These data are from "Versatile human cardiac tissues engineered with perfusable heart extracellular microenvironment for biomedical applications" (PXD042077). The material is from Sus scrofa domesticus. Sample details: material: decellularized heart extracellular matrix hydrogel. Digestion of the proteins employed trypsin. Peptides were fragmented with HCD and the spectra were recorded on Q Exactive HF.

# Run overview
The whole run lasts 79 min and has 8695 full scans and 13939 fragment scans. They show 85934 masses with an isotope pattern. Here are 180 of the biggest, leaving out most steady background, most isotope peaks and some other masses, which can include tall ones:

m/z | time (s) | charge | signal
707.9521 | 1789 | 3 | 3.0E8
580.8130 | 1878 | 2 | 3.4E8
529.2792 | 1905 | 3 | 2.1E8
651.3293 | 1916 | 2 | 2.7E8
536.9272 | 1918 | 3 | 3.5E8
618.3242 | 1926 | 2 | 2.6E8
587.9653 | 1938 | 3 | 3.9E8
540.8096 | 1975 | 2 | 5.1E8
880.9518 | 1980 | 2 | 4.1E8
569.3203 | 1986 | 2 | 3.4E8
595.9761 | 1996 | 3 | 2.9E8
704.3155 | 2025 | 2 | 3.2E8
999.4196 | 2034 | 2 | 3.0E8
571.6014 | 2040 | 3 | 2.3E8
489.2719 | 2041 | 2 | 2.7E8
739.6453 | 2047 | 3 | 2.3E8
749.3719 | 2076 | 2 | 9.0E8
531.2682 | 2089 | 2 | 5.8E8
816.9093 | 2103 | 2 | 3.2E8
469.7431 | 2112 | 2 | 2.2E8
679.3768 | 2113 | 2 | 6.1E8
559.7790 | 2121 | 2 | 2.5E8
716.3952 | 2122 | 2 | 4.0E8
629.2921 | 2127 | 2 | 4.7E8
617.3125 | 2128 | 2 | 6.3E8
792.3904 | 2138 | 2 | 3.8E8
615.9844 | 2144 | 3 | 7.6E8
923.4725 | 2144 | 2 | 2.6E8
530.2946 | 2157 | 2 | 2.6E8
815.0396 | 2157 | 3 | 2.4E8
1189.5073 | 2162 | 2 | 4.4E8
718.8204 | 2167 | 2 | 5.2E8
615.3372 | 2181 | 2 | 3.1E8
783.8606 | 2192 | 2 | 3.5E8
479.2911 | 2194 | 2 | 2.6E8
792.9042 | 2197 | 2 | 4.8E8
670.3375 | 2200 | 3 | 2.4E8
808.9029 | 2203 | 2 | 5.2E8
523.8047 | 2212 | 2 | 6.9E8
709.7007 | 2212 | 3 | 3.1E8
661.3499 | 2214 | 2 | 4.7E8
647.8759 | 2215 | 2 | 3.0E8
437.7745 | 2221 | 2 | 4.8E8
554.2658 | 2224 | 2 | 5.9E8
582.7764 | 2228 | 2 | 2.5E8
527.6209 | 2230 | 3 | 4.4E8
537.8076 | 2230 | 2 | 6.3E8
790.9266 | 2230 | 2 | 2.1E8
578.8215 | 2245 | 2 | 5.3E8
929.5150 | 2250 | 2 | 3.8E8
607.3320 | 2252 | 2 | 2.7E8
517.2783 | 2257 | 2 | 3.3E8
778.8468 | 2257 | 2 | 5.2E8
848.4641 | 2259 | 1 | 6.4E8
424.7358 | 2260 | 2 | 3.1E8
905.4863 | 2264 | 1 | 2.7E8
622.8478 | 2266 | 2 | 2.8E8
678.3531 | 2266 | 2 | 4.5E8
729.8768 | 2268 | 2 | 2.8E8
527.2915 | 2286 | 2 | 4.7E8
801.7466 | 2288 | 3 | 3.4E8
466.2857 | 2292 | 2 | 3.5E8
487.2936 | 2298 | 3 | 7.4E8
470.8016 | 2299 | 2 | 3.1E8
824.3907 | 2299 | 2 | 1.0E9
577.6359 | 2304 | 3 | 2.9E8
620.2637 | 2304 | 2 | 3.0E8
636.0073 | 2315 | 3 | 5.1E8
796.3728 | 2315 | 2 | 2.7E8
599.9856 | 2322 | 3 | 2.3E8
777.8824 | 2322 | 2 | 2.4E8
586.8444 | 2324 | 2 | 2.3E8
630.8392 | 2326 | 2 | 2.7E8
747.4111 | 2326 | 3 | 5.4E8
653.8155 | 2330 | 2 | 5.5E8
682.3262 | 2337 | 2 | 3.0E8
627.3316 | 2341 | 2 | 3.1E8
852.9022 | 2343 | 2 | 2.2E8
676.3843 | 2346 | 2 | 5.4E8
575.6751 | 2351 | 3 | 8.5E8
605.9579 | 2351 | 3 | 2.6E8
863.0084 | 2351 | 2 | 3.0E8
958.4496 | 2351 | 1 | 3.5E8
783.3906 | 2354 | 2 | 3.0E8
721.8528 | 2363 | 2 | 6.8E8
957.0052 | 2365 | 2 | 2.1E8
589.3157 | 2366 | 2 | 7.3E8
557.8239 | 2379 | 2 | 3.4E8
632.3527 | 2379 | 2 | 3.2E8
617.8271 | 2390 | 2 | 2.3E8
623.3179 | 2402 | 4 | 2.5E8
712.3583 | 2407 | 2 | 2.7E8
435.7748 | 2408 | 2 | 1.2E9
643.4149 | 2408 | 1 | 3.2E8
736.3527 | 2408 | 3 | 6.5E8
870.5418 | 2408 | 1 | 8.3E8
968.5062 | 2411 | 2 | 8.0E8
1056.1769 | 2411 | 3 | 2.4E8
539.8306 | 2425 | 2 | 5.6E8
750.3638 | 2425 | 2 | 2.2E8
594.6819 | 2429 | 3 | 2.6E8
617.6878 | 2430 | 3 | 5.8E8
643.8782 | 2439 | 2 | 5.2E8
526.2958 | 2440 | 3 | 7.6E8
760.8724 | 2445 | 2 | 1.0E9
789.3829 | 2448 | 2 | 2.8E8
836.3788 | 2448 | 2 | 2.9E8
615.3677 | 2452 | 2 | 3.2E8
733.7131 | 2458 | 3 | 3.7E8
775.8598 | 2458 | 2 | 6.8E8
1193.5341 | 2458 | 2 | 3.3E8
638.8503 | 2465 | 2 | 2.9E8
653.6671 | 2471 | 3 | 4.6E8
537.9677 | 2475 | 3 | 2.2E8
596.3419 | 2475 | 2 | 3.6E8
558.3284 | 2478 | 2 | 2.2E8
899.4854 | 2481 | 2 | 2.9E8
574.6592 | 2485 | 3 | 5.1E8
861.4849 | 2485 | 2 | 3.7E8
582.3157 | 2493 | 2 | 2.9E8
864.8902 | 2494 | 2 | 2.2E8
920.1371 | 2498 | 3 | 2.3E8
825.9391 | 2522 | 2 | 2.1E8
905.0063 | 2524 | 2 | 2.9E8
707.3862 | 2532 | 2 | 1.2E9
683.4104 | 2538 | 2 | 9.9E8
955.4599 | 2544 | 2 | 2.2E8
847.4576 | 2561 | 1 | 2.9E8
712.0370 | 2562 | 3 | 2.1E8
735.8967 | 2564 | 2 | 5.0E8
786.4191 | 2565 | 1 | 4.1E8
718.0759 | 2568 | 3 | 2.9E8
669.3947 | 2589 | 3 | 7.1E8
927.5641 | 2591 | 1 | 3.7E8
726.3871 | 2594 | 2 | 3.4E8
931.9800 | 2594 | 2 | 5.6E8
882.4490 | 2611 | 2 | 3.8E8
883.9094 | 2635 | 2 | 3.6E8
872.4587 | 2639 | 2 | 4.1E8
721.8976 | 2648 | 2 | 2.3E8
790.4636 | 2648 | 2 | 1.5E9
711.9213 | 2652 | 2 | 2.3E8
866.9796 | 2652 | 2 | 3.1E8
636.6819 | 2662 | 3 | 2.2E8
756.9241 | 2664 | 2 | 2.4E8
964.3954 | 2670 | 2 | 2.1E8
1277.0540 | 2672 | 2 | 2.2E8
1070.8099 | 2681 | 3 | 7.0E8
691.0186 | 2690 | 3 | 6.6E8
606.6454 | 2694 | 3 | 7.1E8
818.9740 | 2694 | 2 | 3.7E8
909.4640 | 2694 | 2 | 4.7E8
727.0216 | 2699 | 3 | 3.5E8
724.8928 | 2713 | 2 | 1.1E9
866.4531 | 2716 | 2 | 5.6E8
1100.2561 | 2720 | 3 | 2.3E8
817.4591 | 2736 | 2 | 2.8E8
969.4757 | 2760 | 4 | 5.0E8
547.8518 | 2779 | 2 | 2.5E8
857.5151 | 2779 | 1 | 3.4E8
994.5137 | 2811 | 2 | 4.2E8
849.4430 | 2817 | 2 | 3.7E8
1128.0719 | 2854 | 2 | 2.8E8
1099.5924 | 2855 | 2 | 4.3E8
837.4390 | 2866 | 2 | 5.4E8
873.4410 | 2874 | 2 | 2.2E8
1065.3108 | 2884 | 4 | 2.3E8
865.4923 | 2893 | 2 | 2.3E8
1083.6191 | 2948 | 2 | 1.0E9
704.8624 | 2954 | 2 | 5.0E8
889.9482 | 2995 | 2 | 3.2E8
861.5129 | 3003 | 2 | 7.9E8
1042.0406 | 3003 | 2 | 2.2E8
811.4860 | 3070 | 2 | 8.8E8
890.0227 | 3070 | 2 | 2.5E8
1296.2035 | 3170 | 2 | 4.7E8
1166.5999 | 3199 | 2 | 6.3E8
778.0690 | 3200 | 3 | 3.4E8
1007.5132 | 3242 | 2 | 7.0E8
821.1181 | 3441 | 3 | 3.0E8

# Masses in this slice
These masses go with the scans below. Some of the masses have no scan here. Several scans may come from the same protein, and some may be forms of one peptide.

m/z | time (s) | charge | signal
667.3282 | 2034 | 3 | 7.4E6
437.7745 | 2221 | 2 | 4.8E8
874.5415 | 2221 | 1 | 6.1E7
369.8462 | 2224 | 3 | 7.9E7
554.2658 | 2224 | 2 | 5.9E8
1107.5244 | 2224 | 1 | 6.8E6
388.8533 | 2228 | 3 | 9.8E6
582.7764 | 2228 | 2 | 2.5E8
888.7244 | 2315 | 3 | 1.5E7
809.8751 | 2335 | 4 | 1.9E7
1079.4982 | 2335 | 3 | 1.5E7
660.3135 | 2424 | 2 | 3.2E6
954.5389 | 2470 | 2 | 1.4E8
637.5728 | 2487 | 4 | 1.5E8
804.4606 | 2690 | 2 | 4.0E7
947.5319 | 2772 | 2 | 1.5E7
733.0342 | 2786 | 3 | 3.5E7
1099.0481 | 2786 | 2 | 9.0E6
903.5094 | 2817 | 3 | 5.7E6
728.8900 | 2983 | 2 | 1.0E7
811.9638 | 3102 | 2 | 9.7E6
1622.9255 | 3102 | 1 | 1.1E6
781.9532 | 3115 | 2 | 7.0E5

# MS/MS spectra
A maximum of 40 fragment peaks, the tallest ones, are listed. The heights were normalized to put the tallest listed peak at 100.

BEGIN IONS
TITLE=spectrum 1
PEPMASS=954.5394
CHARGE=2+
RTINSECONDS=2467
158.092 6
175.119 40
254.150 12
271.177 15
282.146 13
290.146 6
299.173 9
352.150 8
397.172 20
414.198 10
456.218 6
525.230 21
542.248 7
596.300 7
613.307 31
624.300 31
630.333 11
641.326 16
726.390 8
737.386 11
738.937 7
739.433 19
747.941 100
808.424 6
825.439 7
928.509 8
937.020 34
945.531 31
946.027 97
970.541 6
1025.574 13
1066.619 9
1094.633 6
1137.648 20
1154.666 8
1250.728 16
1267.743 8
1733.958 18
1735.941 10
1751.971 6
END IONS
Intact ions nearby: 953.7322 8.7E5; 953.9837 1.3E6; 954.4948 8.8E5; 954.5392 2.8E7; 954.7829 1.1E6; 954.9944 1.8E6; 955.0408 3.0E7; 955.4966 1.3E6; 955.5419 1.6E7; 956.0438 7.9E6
Explained peaks: no ion series assigned
Peptide: no confident match

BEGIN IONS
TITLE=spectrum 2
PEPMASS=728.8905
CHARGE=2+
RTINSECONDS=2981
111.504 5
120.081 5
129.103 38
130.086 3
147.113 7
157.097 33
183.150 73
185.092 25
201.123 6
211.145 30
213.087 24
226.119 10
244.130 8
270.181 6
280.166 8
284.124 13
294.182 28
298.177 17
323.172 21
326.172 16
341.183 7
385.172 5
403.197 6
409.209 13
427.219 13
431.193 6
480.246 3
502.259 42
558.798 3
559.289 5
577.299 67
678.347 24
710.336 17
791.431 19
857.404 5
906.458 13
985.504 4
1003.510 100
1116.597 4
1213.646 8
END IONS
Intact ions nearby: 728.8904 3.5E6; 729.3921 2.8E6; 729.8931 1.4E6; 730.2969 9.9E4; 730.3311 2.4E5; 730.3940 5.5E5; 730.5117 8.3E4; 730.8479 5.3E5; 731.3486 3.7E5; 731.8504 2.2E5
Explained peaks:
147.113	y1+
294.182	y2+
409.209	y3+
480.246	y4+
577.299	y5+
678.347	y6+
791.431	y7+
906.458	y8+
1003.510	y9+
502.259	y9++
1116.597	y10+
558.798	y10++
1213.646	y11+
157.097	b1+
244.130	b2+
341.183	b3+
130.086	y1-NH3+
559.289	y5-H2O+
985.504	y9-H2O+
226.119	b2-H2O+
323.172	b3-H2O+
129.103	a1+
183.150	int(PL-CO)
185.092	int(SP)
211.145	int(PL)
213.087	int(PD)
280.166	int(SPL-H2O)
284.124	int(PAD)
298.177	int(SPL)
326.172	int(LPD)
385.172	int(TPAD)
427.219	int(PDIT)
431.193	int(PADF)
120.081	Imm-F
Peptide: [+43.0058]-ISPLPDITPADFK - good, 90%

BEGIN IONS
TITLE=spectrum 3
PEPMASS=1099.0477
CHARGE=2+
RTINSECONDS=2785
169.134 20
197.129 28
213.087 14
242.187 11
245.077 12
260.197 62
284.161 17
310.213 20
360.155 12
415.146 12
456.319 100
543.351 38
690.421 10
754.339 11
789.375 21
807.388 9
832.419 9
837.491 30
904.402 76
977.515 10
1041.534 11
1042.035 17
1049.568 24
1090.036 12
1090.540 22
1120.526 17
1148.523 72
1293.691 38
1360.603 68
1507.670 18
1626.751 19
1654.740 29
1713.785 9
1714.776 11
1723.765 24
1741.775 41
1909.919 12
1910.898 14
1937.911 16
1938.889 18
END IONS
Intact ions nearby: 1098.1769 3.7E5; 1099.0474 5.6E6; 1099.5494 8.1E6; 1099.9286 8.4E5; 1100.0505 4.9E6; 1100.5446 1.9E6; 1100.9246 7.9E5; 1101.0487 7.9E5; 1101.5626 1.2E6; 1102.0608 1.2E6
Explained peaks:
260.197	y2+
456.319	y4+
543.351	y5+
690.421	y6+
837.491	y7+
1049.568	y9+
1293.691	y11+
1041.534	y18++
245.077	b2+
789.375	b7+
904.402	b8+
1148.523	b10+
1360.603	b12+
1507.670	b13+
754.339	b13++
1654.740	b14+
1741.775	b15+
1937.911	b17+
242.187	y2-H2O+
415.146	b4-H2O+
1723.765	b15-H2O+
1120.526	a10+
1626.751	a14+
1713.785	a15+
1090.036	parent-H2O++
1090.540	parent-NH3++
169.134	int(PV-CO)
197.129	int(PV)
213.087	int(DP)
284.161	int(SPV)
310.213	int(PVL)
360.155	int(DPF)
1042.035	y18++ 13C
1714.776	a15+ 13C
Peptide: DETSLSRDPFPDFFSPVLK - firm, 99%

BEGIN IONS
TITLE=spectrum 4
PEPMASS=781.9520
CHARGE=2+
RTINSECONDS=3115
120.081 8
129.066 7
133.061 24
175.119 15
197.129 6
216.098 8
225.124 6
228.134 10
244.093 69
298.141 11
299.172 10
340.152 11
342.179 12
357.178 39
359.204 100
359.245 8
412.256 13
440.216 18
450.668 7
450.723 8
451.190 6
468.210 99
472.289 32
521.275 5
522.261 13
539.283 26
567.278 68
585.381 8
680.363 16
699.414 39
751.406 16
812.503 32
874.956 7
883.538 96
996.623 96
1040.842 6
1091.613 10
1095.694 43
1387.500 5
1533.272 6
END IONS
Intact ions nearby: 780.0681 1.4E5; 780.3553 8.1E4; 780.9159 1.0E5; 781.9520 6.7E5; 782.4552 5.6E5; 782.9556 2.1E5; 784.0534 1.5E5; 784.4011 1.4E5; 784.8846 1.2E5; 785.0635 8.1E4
Explained peaks:
175.119	y1+
359.204	y3+
472.289	y4+
699.414	y6+
812.503	y7+
883.538	y8+
996.623	y9+
1095.694	y10+
225.124	b2+
340.152	b3+
468.210	b4+
567.278	b5+
680.363	b6+
751.406	b7+
1091.613	b10+
342.179	y3-NH3+
197.129	a2+
440.216	a4+
539.283	a5+
216.098	int(DQ-CO)
228.134	int(QV)
244.093	int(DQ)
299.172	int(AIN)
357.178	int(LDQ)
412.256	int(QVIA)
Peptide: [-17.0265]-QLDQVIAINLLPSR - firm, 99%

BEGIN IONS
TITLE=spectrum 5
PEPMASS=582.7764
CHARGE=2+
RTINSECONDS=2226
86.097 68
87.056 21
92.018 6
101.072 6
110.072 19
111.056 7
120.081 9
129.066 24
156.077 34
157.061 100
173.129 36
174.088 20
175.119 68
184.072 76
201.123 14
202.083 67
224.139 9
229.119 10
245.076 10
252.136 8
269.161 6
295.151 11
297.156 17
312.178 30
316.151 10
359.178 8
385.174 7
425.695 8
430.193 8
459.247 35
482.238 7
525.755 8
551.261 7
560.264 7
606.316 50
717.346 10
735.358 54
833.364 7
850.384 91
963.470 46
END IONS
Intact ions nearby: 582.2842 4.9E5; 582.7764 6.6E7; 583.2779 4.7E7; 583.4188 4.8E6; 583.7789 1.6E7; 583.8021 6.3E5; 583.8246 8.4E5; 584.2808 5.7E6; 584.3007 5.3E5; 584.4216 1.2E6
Explained peaks:
175.119	y1+
312.178	y2+
459.247	y3+
606.316	y4+
735.358	y5+
850.384	y6+
425.695	y6++
963.470	y7+
482.238	y7++
525.755	y8++
202.083	b2+
430.193	b4+
295.151	y2-NH3+
717.346	y5-H2O+
359.178	y5-H2O++
833.364	y6-NH3+
184.072	b2-H2O+
297.156	b3-H2O+
87.056	a1+
174.088	a2+
173.129	int(SL-CO)
201.123	int(SL)
229.119	int(LD)
245.076	int(DE)
316.151	int(SLD)
86.097	Imm-L/I
110.072	Imm-H
120.081	Imm-F
Peptide: [+57.0215]-GSLDEFFHR - good, 90%

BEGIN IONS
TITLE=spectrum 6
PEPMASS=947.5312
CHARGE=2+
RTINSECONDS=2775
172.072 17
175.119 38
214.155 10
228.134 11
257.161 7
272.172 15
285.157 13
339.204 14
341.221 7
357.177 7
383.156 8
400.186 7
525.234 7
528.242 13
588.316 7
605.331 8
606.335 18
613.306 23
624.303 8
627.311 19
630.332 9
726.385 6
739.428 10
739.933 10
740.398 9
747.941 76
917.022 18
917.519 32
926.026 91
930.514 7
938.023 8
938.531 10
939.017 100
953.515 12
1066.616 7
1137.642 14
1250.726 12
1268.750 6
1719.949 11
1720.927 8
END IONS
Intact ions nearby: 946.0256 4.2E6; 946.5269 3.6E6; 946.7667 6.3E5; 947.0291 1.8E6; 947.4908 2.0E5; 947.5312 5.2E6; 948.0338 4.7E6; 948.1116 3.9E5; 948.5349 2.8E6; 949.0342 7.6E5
Explained peaks:
175.119	y1+
630.332	y5+
747.941	y13++
172.072	b1+
285.157	b2+
400.186	b3+
528.242	b4+
627.311	b5+
740.398	b6+
1719.949	b15+
613.306	y5-NH3+
726.385	y6-NH3+
953.515	y8-NH3+
1137.642	y10-NH3+
1250.726	y11-NH3+
739.428	y13-NH3++
383.156	b3-NH3+
257.161	a2+
938.531	parent-H2O++
939.017	parent-NH3++
228.134	int(QV)
341.221	int(QVI)
357.177	int(LDQ)
739.933	y13-NH3++ 13C
Peptide: [+43.0058]-QLDQVIAINLLPSRDR - good, 90%

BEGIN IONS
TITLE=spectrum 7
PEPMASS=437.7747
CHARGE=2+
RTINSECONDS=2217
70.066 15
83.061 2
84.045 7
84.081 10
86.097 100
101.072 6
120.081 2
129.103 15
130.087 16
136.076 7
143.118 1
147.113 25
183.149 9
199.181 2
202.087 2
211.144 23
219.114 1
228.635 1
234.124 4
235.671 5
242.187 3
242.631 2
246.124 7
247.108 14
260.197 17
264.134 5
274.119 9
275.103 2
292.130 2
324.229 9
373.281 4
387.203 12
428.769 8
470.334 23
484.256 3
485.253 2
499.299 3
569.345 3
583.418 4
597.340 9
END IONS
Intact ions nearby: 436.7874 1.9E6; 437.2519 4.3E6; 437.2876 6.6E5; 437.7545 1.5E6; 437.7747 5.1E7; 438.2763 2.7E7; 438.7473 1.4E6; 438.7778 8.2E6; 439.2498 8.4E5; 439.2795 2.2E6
Explained peaks:
147.113	y1+
260.197	y2+
373.281	y3+
470.334	y4+
235.671	y4++
583.418	y5+
292.130	b2+
129.103	y1-H2O+
130.087	y1-NH3+
242.187	y2-H2O+
274.119	b2-H2O+
275.103	b2-NH3+
387.203	b3-H2O+
484.256	b4-H2O+
597.340	b5-H2O+
101.072	a1+
264.134	a2+
428.769	parent-H2O++
183.149	int(LP-CO)
211.144	int(LP)
324.229	int(LPL)
70.066	Imm-P
84.045	Imm-Q-NH3
84.081	Imm-K-NH3
86.097	Imm-L/I
136.076	Imm-Y
Peptide: QYLPLIK - firm, 99%

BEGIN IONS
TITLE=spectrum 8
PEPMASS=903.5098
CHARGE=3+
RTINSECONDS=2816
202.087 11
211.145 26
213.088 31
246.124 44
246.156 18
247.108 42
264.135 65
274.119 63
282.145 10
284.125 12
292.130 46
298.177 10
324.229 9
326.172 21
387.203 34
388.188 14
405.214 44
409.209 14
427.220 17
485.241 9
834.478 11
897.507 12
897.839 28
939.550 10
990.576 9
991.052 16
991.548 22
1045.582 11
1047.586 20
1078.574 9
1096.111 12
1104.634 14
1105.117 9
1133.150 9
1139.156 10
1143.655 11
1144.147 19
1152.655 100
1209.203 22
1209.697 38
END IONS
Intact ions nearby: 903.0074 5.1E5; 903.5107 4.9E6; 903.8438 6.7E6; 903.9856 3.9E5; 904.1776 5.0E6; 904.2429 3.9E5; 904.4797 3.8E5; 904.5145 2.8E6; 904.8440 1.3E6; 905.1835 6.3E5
Explained peaks:
246.156	y2+
991.052	y18++
1047.586	y19++
1152.655	y21++
1209.203	y22++
292.130	b2+
405.214	b3+
1143.655	y21-H2O++
1144.147	y21-NH3++
274.119	b2-H2O+
387.203	b3-H2O+
388.188	b3-NH3+
485.241	b4-NH3+
264.135	a2+
897.507	parent-H2O+++
897.839	parent-NH3+++
211.145	int(LP)
213.088	int(PD)
284.125	int(PAD)
298.177	int(ISP)
324.229	int(LPL)
326.172	int(LPD)
427.220	int(PDIT)
991.548	y18++ 13C
1209.697	y22++ 13C
Peptide: QYLPLIKISPLPDITPADFKTQ[-17.0265]AR - speculative, 30%

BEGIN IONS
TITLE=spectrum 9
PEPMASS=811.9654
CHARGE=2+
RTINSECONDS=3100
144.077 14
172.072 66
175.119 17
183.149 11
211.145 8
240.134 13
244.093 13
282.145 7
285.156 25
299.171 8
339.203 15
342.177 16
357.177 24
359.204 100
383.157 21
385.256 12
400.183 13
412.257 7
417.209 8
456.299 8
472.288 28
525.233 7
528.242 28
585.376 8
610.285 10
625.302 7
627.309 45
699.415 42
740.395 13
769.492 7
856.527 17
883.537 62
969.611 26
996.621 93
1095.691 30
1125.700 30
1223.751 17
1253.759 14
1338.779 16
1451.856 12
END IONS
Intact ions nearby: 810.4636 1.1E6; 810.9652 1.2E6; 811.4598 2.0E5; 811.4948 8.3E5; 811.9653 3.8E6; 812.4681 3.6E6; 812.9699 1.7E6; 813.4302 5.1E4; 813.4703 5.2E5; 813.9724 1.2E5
Compared with scan 6, the neutral mass is about 271.13 Da lighter. Shared peaks include scan 6's b1+, b2+, b3+, b4+, b5+, b6+ and y1+. Moved by the same mass: scan 6's y5+ to 359.204 (y3+ here).
Explained peaks:
175.119	y1+
359.204	y3+
472.288	y4+
585.376	y5+
699.415	y6+
883.537	y8+
996.621	y9+
1095.691	y10+
1223.751	y11+
1338.779	y12+
1451.856	y13+
172.072	b1+
285.156	b2+
400.183	b3+
528.242	b4+
627.309	b5+
740.395	b6+
342.177	y3-NH3+
383.157	b3-NH3+
610.285	b5-NH3+
144.077	a1+
183.149	int(LP-CO)
211.145	int(LP)
244.093	int(DQ)
299.171	int(AIN)
357.177	int(LDQ)
412.257	int(QVIA)
Peptide: [+43.0058]-QLDQVIAINLLPSR - good, 90%

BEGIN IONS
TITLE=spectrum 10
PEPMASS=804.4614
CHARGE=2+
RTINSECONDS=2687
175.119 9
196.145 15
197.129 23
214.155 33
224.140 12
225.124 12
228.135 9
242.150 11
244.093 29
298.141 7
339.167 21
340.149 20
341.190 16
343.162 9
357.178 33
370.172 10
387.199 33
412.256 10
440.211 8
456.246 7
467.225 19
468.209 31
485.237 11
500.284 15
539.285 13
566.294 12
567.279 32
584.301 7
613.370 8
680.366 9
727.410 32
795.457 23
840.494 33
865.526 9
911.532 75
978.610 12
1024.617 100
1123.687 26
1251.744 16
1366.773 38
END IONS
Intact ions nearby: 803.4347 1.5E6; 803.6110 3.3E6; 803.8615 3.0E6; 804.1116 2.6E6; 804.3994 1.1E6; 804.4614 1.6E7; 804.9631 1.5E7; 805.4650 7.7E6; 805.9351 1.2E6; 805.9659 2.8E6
Explained peaks:
175.119	y1+
387.199	y3+
500.284	y4+
613.370	y5+
727.410	y6+
840.494	y7+
911.532	y8+
1024.617	y9+
1123.687	y10+
1251.744	y11+
1366.773	y12+
242.150	b2+
357.178	b3+
485.237	b4+
584.301	b5+
370.172	y3-NH3+
224.140	b2-H2O+
225.124	b2-NH3+
339.167	b3-H2O+
340.149	b3-NH3+
467.225	b4-H2O+
468.209	b4-NH3+
566.294	b5-H2O+
567.279	b5-NH3+
680.366	b6-NH3+
214.155	a2+
795.457	parent-H2O++
228.135	int(QV)
244.093	int(DQ)
343.162	int(DQV)
412.256	int(QVIA)
456.246	int(LDQV)
Peptide: QLDQVIAINLLPS[+27.9949]R - good, 90%

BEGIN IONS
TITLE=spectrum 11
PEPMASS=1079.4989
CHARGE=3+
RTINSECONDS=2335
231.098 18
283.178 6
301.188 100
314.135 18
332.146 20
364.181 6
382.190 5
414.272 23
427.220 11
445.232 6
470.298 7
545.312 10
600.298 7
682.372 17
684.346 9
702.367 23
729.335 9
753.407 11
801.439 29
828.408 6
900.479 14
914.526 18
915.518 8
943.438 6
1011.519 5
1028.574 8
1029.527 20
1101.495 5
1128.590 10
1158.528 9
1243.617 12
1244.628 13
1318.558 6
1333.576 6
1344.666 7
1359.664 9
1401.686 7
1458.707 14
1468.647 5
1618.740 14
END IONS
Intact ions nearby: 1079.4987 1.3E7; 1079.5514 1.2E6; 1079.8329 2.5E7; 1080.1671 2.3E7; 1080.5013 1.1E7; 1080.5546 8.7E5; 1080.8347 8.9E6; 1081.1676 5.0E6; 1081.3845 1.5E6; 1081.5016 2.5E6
Explained peaks:
301.188	y3+
414.272	y4+
545.312	y5+
682.372	y6+
753.407	y7+
900.479	y8+
1029.527	y9+
1128.590	y10+
1243.617	y11+
1344.666	y12+
1401.686	y13+
1458.707	y14+
231.098	b2+
332.146	b3+
445.232	b4+
702.367	b6+
801.439	b7+
914.526	b8+
1028.574	b9+
1244.628	b11+
1359.664	b12+
1618.740	b15+
1468.647	b27++
283.178	y3-H2O+
314.135	b3-H2O+
427.220	b4-H2O+
382.190	int(HML)
470.298	int(IKEV)
Peptide: TETIKEVINSEDGSDC[+57.0215]GGTDVEFAHMLPGK - firm, 99%

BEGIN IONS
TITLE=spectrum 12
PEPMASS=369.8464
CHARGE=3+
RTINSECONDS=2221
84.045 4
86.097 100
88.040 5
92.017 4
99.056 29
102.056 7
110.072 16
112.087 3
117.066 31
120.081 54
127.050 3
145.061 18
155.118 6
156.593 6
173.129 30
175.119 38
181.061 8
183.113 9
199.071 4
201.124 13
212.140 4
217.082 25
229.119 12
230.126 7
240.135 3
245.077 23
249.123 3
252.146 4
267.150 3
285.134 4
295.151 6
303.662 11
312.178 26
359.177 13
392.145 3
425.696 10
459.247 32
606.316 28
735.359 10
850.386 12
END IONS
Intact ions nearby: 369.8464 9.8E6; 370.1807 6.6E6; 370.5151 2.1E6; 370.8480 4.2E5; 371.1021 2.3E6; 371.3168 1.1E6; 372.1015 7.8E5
Against scan 5, this peptide measures about 57.02 Da lighter. Recurring here: scan 5's y1+, y2+, y3+, y4+, y5+, y6+ and y6++. Moved by the same mass: that scan's b2+ to 145.061.
Explained peaks:
175.119	y1+
312.178	y2+
156.593	y2++
459.247	y3+
230.126	y3++
606.316	y4+
303.662	y4++
735.359	y5+
850.386	y6+
425.696	y6++
145.061	b2+
295.151	y2-NH3+
359.177	y5-H2O++
127.050	b2-H2O+
240.135	b3-H2O+
117.066	a2+
173.129	int(SL-CO)
183.113	int(SL-H2O)
201.124	int(SL)
217.082	int(DE-CO)
229.119	int(LD)
245.077	int(DE)
285.134	int(FH)
392.145	int(DEF)
84.045	Imm-E-H2O
86.097	Imm-L/I
88.040	Imm-D
102.056	Imm-E
110.072	Imm-H
112.087	Imm-R-NH3
120.081	Imm-F
Peptide: GSLDEFFHR - firm, 99%

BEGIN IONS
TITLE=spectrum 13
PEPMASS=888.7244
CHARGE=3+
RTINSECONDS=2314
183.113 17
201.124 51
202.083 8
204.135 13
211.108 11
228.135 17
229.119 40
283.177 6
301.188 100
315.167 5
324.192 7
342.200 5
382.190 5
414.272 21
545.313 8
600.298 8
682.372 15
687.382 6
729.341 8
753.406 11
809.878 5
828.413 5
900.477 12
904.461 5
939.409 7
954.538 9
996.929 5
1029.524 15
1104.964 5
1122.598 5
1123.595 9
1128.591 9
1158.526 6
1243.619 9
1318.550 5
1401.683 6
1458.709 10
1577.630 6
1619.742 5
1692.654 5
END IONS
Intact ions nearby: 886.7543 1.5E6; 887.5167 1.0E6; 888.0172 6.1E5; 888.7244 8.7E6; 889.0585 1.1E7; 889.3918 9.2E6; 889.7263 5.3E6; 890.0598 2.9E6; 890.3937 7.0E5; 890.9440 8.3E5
Compared with scan 11, the neutral mass is about 572.32 Da lighter. The peaks in common include scan 11's y6+, y7+, y8+, y9+, y10+, y11+, y13+ and y14+. Moved by the same mass: that scan's b7+ to 229.119 (b2+ here), b8+ to 342.200 (b3+ here).
Explained peaks:
204.135	y2+
301.188	y3+
414.272	y4+
545.313	y5+
682.372	y6+
753.406	y7+
900.477	y8+
1029.524	y9+
1128.591	y10+
1243.619	y11+
1401.683	y13+
1458.709	y14+
809.878	y15++
939.409	y18++
996.929	y19++
1104.964	y21++
229.119	b2+
342.200	b3+
283.177	y3-H2O+
211.108	b2-H2O+
324.192	b3-H2O+
201.124	a2+
202.083	int(NS)
228.135	int(IN)
315.167	int(INS)
382.190	int(HML)
Peptide: EVINSEDGSDC[+57.0215]GGTDVEFAHMLPGK - firm, 99%

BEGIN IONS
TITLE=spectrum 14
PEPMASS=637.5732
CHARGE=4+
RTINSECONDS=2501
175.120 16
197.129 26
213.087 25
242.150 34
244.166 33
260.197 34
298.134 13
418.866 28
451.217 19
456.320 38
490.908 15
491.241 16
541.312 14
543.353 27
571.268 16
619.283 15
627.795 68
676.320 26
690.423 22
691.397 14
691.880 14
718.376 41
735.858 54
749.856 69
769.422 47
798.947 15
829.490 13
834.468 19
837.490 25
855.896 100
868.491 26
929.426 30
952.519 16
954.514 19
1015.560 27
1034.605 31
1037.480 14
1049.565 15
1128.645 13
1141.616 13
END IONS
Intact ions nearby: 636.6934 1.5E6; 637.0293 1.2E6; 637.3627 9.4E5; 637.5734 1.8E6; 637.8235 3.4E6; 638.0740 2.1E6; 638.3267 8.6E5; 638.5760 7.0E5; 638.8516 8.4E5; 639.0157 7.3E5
Explained peaks:
260.197	y2+
456.320	y4+
543.353	y5+
690.423	y6+
837.490	y7+
952.519	y8+
1049.565	y9+
298.134	b4++
627.795	b10++
418.866	b10+++
676.320	b11++
451.217	b11+++
749.856	b12++
855.896	b14++
929.426	b15++
619.283	b10-NH3++
1037.480	b17-H2O++
197.129	int(PV)
213.087	int(DP)
Peptide: H[+57.0215]RDETSLSRDPFPDFFSPVLK - tentative, 50% or [+57.0215]-HRDETSLSRDPFPDFFSPVLK - speculative, 10% or HRDE[+57.0215]TSLSRDPFPDFFSPVLK - speculative, 5%

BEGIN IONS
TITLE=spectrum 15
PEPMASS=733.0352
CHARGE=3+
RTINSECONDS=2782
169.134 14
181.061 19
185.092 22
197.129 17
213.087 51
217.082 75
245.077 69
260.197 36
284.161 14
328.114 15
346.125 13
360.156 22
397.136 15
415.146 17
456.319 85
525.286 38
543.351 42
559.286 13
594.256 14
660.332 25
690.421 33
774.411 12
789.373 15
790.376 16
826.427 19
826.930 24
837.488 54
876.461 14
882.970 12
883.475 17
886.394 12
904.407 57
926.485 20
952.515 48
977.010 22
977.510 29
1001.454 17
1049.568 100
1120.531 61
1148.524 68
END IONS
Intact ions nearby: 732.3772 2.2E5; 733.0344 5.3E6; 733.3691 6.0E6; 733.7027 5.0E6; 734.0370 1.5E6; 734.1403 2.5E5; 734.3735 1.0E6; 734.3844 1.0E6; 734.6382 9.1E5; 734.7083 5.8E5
Same neutral mass as scan 3, at another charge and at about the same time. Shared peaks include that scan's b8+, b10+, y2+, y4+, y5+, y6+, y7+ and y9+.
Explained peaks:
260.197	y2+
456.319	y4+
543.351	y5+
690.421	y6+
837.488	y7+
952.515	y8+
1049.568	y9+
525.286	y9++
826.427	y14++
882.970	y15++
926.485	y16++
977.010	y17++
245.077	b2+
346.125	b3+
789.373	b7+
904.407	b8+
1001.454	b9+
1148.524	b10+
328.114	b3-H2O+
415.146	b4-H2O+
886.394	b8-H2O+
217.082	a2+
1120.531	a10+
169.134	int(PV-CO)
185.092	int(SP)
197.129	int(PV)
213.087	int(DP)
284.161	int(SPV)
360.156	int(DPF)
594.256	int(PDFFS)
826.930	y14++ 13C
883.475	y15++ 13C
977.510	y17++ 13C
Peptide: DETSLSRDPFPDFFSPVLK - firm, 99%

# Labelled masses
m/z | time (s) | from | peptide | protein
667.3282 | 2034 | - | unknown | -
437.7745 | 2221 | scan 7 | QYLPLIK | Fibrinogen alpha chain (A0A8D1JIP8)
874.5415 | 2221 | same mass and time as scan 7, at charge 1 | QYLPLIK | Fibrinogen alpha chain (A0A8D1JIP8)
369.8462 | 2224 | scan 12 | GSLDEFFHR | Fibrinogen alpha chain (A0A8D1JIP8)
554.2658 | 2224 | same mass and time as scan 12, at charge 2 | GSLDEFFHR | Fibrinogen alpha chain (A0A8D1JIP8)
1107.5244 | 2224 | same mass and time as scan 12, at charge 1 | GSLDEFFHR | Fibrinogen alpha chain (A0A8D1JIP8)
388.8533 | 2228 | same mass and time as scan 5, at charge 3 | [+57.0215]-GSLDEFFHR | Fibrinogen alpha chain (A0A8D1JIP8)
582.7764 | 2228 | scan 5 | [+57.0215]-GSLDEFFHR | Fibrinogen alpha chain (A0A8D1JIP8)
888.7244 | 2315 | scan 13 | EVINSEDGSDC[+57.0215]GGTDVEFAHMLPGK | Fibrinogen alpha chain (A0A8D1JIP8)
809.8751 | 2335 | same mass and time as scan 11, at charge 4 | TETIKEVINSEDGSDC[+57.0215]GGTDVEFAHMLPGK | Fibrinogen alpha chain (A0A8D1JIP8)
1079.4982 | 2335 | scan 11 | TETIKEVINSEDGSDC[+57.0215]GGTDVEFAHMLPGK | Fibrinogen alpha chain (A0A8D1JIP8)
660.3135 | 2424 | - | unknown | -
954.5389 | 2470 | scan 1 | unknown | -
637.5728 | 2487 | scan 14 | H[+57.0215]RDETSLSRDPFPDFFSPVLK (only a guess) | Fibrinogen alpha chain (A0A8D1JIP8), if the peptide is right
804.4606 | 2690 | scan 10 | QLDQVIAINLLPS[+27.9949]R | Fibrinogen alpha chain (A0A8D1JIP8)
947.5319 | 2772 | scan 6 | [+43.0058]-QLDQVIAINLLPSRDR | Fibrinogen alpha chain (A0A8D1JIP8)
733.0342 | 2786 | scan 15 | DETSLSRDPFPDFFSPVLK | Fibrinogen alpha chain (A0A8D1JIP8)
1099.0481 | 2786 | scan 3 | DETSLSRDPFPDFFSPVLK | Fibrinogen alpha chain (A0A8D1JIP8)
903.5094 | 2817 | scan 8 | QYLPLIKISPLPDITPADFKTQ[-17.0265]AR (only a guess) | Fibrinogen alpha chain (A0A8D1JIP8), if the peptide is right
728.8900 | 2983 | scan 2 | [+43.0058]-ISPLPDITPADFK | Fibrinogen alpha chain (A0A8D1JIP8)
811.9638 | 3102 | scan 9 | [+43.0058]-QLDQVIAINLLPSR | Fibrinogen alpha chain (A0A8D1JIP8)
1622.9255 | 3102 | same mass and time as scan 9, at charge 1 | [+43.0058]-QLDQVIAINLLPSR | Fibrinogen alpha chain (A0A8D1JIP8)
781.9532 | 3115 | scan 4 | [-17.0265]-QLDQVIAINLLPSR | Fibrinogen alpha chain (A0A8D1JIP8)

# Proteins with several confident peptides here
- Scans 2, 3, 4, 5, 6, 7, 9, 10, 11, 12, 13 and 15: 8 peptides of Fibrinogen alpha chain (A0A8D1JIP8). These scans cover residues 204-239, 541-579 and 582-600 of its 923 residues. Scans 8 and 14 may belong here too.